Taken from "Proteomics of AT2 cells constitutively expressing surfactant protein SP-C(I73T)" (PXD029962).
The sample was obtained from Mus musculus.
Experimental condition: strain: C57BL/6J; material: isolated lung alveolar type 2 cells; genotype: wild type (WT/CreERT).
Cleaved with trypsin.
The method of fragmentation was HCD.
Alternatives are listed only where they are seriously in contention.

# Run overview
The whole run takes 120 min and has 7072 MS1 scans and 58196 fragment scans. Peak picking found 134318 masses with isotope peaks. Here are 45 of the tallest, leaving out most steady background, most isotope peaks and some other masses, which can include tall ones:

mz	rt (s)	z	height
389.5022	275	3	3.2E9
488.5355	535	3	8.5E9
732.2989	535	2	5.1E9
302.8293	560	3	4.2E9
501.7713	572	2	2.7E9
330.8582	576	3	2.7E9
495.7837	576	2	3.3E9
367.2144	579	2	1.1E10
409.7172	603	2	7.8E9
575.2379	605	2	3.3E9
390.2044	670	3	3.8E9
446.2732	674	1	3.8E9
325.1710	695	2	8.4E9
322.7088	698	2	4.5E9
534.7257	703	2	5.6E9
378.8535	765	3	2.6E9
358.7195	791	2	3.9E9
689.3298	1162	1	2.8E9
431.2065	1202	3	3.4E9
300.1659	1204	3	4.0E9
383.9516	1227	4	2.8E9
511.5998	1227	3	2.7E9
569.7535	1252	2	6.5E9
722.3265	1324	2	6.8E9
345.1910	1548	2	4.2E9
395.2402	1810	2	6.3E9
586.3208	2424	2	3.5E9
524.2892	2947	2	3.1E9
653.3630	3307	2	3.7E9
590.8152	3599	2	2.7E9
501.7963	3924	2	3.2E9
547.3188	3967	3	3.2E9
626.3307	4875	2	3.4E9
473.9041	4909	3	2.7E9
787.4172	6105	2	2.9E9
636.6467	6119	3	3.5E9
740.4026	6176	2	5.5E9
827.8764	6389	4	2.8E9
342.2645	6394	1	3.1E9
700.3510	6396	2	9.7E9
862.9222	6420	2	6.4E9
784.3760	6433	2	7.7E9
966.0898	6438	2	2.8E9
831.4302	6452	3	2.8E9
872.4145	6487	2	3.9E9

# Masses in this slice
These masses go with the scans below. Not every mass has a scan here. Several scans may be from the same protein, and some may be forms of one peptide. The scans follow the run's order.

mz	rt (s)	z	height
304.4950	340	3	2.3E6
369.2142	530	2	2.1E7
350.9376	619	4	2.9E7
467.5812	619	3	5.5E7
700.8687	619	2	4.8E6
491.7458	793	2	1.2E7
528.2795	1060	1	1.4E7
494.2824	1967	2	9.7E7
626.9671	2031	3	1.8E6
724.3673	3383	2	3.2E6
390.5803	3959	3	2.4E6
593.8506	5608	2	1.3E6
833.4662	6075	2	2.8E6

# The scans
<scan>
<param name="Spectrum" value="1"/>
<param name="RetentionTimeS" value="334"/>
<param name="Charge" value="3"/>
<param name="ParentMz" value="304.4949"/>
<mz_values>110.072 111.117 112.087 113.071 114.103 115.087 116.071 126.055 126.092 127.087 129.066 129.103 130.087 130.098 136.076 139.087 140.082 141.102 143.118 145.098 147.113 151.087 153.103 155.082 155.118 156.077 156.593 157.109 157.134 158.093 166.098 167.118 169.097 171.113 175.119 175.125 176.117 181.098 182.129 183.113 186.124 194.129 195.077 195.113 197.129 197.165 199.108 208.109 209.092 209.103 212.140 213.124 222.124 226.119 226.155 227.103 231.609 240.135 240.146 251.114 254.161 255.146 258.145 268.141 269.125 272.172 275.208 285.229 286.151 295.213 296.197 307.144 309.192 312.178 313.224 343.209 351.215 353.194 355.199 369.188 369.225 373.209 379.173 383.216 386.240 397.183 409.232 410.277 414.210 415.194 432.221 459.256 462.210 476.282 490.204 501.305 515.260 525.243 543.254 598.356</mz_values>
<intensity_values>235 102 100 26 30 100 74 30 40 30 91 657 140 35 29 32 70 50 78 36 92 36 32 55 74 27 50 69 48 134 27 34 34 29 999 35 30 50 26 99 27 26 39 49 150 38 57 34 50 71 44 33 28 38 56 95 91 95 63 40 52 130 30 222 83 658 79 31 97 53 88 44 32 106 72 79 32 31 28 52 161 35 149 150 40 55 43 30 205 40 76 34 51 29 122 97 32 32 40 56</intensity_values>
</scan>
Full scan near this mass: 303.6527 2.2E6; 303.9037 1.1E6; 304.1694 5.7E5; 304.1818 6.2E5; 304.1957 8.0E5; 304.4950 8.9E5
Annotation: 175.12 (y_1) | 272.17 (y_2) | 268.14 (b_2-H2O) | 414.21 (REQ internal) | 369.23 (y_3) | 158.09 (y_1-NH3) | 255.15 (y_2-NH3) | 112.09 (R-NH3 immonium) | 286.15 (b_2) | 269.13 (b_2-NH3) | 157.11 (y_1-H2O) | 397.18 (b_3-H2O) | 254.16 (y_2-H2O) | 415.19 (b_3) | 543.25 (b_4) | 351.22 (y_3-H2O) | 525.24 (b_4-H2O) | 515.26 (a_4)
Interpretation: EREQPPR 85%; alternatively something else 15%

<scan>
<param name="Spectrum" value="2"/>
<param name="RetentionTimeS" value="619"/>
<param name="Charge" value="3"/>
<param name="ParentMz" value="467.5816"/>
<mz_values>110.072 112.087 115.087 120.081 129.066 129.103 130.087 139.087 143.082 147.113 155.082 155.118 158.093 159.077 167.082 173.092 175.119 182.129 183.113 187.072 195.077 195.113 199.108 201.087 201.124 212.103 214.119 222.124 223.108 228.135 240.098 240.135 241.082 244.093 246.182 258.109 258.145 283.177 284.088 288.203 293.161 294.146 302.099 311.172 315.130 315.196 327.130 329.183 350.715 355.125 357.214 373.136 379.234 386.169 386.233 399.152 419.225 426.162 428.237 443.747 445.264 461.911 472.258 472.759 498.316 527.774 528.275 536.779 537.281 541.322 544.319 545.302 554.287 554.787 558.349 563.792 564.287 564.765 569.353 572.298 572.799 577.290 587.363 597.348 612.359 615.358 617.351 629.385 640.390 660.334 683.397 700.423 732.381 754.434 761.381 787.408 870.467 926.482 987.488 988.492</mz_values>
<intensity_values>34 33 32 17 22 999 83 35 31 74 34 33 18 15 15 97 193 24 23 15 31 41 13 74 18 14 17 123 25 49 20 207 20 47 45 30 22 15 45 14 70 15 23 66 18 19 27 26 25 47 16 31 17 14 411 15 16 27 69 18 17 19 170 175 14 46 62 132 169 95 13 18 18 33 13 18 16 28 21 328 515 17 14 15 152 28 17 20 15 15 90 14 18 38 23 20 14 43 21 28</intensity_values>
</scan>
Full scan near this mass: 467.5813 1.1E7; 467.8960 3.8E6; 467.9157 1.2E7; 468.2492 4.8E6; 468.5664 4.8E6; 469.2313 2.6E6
Annotation: 386.23 (y_7++) | 572.30 (y_11++) | 240.14 (b_2-H2O) | 175.12 (y_1) | 472.76 (y_9++ isotope) | 472.26 (y_9++) | 537.28 (y_10++ isotope) | 612.36 (y_5-NH3) | 536.78 (y_10++) | 541.32 (y_4-NH3) | 683.40 (y_6-NH3) | 428.24 (y_3-NH3) | 311.17 (b_3-H2O) | 244.09 (GDA internal) | 527.77 (y_10-H2O++) | 284.09 (EGD-H2O internal) | 926.48 (y_9-NH3) | 754.43 (y_7-NH3) | 112.09 (R-NH3 immonium) | 373.14 (AEGD internal) | 258.11 (AEG internal) | 329.18 (b_3) | 350.72 (y_6++) | 302.10 (EGD internal) | 258.15 (b_2) | 629.39 (y_5) | 240.10 (AEG-H2O internal) | 315.20 (y_5++) | 158.09 (y_1-NH3) | 443.75 (y_8++) | 315.13 (GDAA internal) | 445.26 (y_3) | 214.12 (AAA internal) | 700.42 (y_6) | 558.35 (y_4)
Interpretation: EKAEGDAAALNRR 99%
From: Tropomyosin alpha-4 chain (Tpm4, Q6IRU2)

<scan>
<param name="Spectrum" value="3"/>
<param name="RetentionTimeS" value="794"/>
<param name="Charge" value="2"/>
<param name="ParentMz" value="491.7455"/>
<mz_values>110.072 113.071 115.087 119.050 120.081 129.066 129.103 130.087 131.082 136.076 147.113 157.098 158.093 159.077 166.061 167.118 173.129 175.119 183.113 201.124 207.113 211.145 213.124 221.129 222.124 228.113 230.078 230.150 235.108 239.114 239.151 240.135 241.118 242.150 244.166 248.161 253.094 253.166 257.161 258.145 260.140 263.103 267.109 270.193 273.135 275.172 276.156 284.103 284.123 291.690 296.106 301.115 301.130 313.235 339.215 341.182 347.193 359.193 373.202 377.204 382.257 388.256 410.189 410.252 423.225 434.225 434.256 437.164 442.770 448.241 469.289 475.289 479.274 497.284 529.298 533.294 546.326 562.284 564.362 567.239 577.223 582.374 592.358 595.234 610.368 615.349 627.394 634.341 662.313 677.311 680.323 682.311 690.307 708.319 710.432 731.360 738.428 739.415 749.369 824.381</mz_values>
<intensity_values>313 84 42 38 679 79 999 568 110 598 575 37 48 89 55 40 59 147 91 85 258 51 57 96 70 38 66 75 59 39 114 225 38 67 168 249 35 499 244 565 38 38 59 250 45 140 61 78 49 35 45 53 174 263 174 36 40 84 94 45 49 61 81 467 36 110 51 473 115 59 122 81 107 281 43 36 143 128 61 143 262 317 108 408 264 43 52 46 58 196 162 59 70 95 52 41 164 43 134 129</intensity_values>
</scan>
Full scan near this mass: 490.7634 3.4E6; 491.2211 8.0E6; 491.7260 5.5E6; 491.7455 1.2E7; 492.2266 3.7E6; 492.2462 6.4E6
Annotation: 129.10 (y_1-H2O) | 147.11 (y_1) | 130.09 (y_1-NH3) | 258.15 (y_2-NH3) | 595.23 (b_5) | 110.07 (H immonium) | 577.22 (b_5-H2O) | 257.16 (y_2-H2O) | 680.32 (a_6) | 567.24 (a_5) | 275.17 (y_2) | 708.32 (b_6) | 475.29 (y_4) | 690.31 (b_6-H2O) | 388.26 (y_3)
Interpretation: C(pyrocam)HLNSIQK 50%; alternatively something else 50%
From: Protein mono-ADP-ribosyltransferase PARP4 (Parp4, E9PYK3), if the peptide is right

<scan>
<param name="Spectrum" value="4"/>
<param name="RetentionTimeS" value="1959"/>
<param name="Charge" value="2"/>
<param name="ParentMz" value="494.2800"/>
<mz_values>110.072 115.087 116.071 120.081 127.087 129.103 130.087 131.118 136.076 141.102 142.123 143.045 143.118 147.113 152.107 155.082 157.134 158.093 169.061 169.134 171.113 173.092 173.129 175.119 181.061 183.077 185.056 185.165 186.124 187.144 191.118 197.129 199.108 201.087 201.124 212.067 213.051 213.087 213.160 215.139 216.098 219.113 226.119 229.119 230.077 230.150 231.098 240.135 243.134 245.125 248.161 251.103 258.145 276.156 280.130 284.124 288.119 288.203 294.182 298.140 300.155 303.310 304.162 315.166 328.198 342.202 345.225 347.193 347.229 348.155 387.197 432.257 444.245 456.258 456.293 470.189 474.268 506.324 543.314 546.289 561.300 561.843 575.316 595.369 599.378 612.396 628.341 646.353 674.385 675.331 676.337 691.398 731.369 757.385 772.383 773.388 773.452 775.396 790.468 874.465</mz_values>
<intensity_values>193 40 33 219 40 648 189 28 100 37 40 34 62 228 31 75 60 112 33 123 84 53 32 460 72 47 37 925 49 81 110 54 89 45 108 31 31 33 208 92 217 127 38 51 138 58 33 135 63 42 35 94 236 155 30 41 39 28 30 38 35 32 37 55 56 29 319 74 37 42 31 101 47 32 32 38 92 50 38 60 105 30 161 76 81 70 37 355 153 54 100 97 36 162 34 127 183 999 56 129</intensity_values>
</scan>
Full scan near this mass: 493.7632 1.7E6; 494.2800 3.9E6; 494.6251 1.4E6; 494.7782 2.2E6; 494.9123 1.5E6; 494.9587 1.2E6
Annotation: 775.40 (y_7) | 185.17 (a_2) | 175.12 (y_1) | 646.35 (y_6) | 345.23 (y_3) | 213.16 (b_2) | 757.39 (y_7-H2O) | 575.32 (y_5) | 874.47 (y_8) | 158.09 (y_1-NH3) | 474.27 (y_4) | 328.20 (y_3-NH3) | 315.17 (y_6-NH3++) | 288.12 (TEG internal) | 628.34 (y_6-H2O) | 300.16 (VEA internal) | 456.26 (y_4-H2O) | 342.20 (b_3) | 288.20 (y_2)
Interpretation: LVEATEGLR 99%
From: Laminin subunit beta-2 (Lamb2, Q61292)

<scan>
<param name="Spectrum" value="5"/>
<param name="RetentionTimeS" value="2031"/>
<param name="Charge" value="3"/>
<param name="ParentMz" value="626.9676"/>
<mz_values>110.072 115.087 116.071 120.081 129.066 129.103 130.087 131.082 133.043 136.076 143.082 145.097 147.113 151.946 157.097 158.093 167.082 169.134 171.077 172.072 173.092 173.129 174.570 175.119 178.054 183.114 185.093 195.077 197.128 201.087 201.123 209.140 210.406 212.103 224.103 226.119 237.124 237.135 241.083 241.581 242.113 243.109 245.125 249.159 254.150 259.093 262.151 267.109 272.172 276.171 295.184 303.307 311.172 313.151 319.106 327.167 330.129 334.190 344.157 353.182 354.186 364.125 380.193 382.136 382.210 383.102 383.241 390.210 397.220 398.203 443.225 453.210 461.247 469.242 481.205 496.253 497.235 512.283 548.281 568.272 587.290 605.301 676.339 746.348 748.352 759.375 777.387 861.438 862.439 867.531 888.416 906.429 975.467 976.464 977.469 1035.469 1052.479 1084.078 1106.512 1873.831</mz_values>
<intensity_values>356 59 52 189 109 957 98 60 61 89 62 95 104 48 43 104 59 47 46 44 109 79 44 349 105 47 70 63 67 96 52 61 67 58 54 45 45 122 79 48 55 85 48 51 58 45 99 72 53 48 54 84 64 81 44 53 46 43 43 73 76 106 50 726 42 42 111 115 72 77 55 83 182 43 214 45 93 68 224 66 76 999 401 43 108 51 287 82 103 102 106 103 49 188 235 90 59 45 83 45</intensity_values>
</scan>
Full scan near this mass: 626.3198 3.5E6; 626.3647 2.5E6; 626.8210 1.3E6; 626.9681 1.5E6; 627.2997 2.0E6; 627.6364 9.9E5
Annotation: 605.30 (y_6) | 676.34 (y_7) | 175.12 (y_1) | 777.39 (y_8) | 548.28 (y_5) | 461.25 (y_4) | 390.21 (y_3) | 129.07 (b_2) | 888.42 (y_9-H2O) | 158.09 (y_1-NH3) | 906.43 (y_9) | 262.15 (y_2) | 497.24 (b_6-NH3) | 1035.47 (y_10) | 243.11 (b_3) | 1106.51 (y_11) | 587.29 (y_6-H2O) | 568.27 (b_7-NH3) | 443.23 (b_5) | 759.38 (y_8-H2O) | 380.19 (y_8-H2O++) | 245.13 (y_2-NH3) | 330.13 (AEE internal) | 496.25 (b_6-H2O) | 344.16 (GSAQ internal)
Interpretation: AGNSLAASTAEETAGSAQSR 99%
From: Laminin subunit beta-2 (Lamb2, Q61292)

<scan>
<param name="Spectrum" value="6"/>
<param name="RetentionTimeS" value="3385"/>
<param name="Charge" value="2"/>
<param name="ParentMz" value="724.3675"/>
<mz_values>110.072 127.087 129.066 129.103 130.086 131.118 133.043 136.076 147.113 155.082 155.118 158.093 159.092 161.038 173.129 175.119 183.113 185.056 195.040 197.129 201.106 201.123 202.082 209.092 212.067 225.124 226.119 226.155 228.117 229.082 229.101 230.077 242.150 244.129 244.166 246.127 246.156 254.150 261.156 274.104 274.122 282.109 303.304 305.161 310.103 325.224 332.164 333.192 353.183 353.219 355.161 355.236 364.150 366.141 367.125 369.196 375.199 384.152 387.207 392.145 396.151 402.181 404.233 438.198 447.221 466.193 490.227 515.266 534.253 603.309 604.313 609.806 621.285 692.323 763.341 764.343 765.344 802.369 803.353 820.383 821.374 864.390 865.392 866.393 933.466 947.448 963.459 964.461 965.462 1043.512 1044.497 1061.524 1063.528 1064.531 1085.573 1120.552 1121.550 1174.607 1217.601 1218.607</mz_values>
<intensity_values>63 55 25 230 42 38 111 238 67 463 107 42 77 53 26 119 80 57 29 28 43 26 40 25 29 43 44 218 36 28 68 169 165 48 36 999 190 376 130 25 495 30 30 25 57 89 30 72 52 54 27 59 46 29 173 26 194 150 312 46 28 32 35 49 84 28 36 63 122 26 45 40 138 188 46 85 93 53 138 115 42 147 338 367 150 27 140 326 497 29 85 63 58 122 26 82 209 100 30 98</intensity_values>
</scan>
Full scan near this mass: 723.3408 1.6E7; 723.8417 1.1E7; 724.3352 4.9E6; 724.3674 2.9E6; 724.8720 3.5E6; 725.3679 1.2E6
Annotation: 246.13 (a_2) | 274.12 (b_2) | 387.21 (b_3) | 129.10 (y_1-H2O) | 692.32 (y_7) | 933.47 (y_9) | 621.29 (y_6) | 803.35 (y_8-NH3) | 261.16 (y_2) | 534.25 (y_5) | 820.38 (y_8) | 133.04 (a_1) | 1174.61 (y_11) | 1044.50 (y_10-NH3) | 447.22 (y_4) | 147.11 (y_1) | 515.27 (b_4) | 1061.52 (y_10) | 355.24 (LLQ internal) | 802.37 (y_8-H2O) | 244.13 (y_2-NH3) | 130.09 (y_1-NH3) | 402.18 (y_8-NH3++) | 1043.51 (y_10-H2O) | 369.20 (b_3-H2O) | 274.10 (SGE internal)
Interpretation: C(cam)LLQIQASSGENK 99%
From: Mitochondrial carnitine/acylcarnitine carrier protein (Slc25a20, Q9Z2Z6)

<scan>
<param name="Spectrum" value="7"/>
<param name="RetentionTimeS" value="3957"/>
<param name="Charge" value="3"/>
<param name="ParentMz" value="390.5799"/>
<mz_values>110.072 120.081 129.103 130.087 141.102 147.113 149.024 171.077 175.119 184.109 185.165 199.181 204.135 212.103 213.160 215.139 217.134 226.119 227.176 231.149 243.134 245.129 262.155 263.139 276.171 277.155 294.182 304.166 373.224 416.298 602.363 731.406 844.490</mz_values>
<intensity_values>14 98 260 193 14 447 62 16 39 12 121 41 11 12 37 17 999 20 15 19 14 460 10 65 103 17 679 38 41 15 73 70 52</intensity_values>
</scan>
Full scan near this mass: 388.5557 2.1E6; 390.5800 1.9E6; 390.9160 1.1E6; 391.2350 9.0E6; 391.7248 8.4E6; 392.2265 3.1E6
Annotation: 185.17 (a_2) | 602.36 (y_5) | 731.41 (y_6) | 844.49 (y_7) | 175.12 (y_1) | 213.16 (b_2) | 416.30 (y_3)
Interpretation: LVILEGELKR 90%
From: Tropomyosin alpha-4 chain (Tpm4, Q6IRU2)

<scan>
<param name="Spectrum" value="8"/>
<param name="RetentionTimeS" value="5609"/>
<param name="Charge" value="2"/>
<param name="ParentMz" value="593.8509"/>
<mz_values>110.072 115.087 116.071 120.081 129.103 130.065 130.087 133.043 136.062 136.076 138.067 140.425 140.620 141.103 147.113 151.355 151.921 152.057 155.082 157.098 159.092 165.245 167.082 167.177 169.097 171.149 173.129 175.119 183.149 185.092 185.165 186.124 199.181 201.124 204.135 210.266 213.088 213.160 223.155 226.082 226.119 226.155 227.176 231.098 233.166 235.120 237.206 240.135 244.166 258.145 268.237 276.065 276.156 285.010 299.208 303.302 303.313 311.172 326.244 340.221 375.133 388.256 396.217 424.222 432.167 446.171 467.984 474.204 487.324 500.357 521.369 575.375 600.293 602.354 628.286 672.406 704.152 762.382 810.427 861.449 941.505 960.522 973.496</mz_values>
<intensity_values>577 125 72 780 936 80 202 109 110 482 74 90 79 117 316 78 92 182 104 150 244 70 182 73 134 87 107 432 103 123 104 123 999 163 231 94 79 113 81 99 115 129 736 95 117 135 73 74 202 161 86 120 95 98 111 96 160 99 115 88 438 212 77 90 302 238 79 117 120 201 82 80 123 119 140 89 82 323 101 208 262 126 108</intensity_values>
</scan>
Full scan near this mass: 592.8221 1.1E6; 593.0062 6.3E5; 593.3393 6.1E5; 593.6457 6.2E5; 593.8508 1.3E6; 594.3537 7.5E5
Annotation: 199.18 (a_2) | 129.10 (y_1-H2O) | 227.18 (b_2) | 375.13 (VC(cam)D internal) | 762.38 (y_7) | 147.11 (y_1) | 446.17 (C(cam)DVA internal) | 204.14 (y_2) | 388.26 (y_4) | 861.45 (y_8) | 130.09 (y_1-NH3) | 244.17 (y_5++) | 960.52 (y_9) | 186.12 (y_2-H2O) | 487.32 (y_5) | 602.35 (y_6) | 474.20 (VVC(cam)D internal) | 326.24 (b_3) | 299.21 (y_3-H2O) | 133.04 (C(cam) immonium)
Interpretation: LLVVC(cam)DVALGK 99%
From: Protein mono-ADP-ribosyltransferase PARP4 (Parp4, E9PYK3)

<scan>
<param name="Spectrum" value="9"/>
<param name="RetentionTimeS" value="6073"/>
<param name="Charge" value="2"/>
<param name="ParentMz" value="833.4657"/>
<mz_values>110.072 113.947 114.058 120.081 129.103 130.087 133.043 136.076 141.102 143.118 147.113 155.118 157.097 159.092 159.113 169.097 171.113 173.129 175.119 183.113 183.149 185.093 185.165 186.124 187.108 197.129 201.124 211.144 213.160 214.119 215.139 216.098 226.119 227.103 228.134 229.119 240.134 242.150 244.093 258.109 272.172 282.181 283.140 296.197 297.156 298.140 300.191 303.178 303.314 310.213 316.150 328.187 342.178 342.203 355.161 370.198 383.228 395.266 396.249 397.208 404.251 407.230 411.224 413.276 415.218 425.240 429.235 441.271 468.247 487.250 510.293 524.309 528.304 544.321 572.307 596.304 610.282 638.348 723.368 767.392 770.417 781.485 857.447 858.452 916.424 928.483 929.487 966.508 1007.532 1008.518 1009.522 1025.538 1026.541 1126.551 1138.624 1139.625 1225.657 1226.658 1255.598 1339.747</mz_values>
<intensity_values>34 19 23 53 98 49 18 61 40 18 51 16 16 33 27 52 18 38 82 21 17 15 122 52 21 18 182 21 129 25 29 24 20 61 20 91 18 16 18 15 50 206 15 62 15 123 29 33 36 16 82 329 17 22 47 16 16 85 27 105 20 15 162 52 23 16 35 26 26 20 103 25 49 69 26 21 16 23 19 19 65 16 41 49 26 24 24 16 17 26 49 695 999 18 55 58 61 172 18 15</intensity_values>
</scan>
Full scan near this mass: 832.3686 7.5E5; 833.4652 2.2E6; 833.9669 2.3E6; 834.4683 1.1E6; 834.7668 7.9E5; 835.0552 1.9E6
Annotation: 1025.54 (y_9) | 328.19 (b_3) | 282.18 (IPA internal) | 213.16 (b_2) | 298.14 (DIS-H2O internal) | 185.17 (a_2) | 510.29 (b_5-H2O) | 316.15 (DIS internal) | 175.12 (y_1) | 544.32 (y_4) | 770.42 (y_6) | 1225.66 (y_11) | 1139.63 (y_10 isotope) | 1138.62 (y_10) | 413.28 (a_4) | 528.30 (b_5) | 355.16 (PEQ internal) | 857.45 (y_7) | 429.24 (LDIS internal) | 303.18 (y_2) | 300.19 (a_3) | 1008.52 (y_9-NH3) | 441.27 (b_4) | 468.25 (PEQI internal) | 929.49 (y_8 isotope) | 928.48 (y_8) | 342.20 (LDI internal) | 596.30 (PEQIQ internal) | 1007.53 (y_9-H2O) | 610.28 (PASPEQ internal)
Interpretation: VLDISIPASPEQIQR 99%
From: Laminin subunit beta-2 (Lamb2, Q61292)

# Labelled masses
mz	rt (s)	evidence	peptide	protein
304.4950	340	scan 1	EREQPPR	-
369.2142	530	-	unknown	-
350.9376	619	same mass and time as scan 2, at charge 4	EKAEGDAAALNRR	Tpm4
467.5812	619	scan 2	EKAEGDAAALNRR	Tpm4
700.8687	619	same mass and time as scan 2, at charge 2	EKAEGDAAALNRR	Tpm4
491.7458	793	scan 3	C(pyrocam)HLNSIQK (uncertain)	Parp4, if the peptide is right
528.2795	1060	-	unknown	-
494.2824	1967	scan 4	LVEATEGLR	Lamb2
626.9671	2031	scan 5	AGNSLAASTAEETAGSAQSR	Lamb2
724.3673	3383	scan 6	C(cam)LLQIQASSGENK	Slc25a20
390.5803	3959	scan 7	LVILEGELKR	Tpm4
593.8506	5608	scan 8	LLVVC(cam)DVALGK	Parp4
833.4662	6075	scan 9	VLDISIPASPEQIQR	Lamb2

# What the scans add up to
- Scans 2 and 7: 2 peptides of Tropomyosin alpha-4 chain (Tpm4, Q6IRU2). These scans cover residues 43-55 and 133-142 of its 248 residues.
- Scans 4, 5 and 9: 3 peptides of Laminin subunit beta-2 (Lamb2, Q61292). These scans cover residues 1259-1267, 1541-1555 and 1676-1695 of its 1799 residues.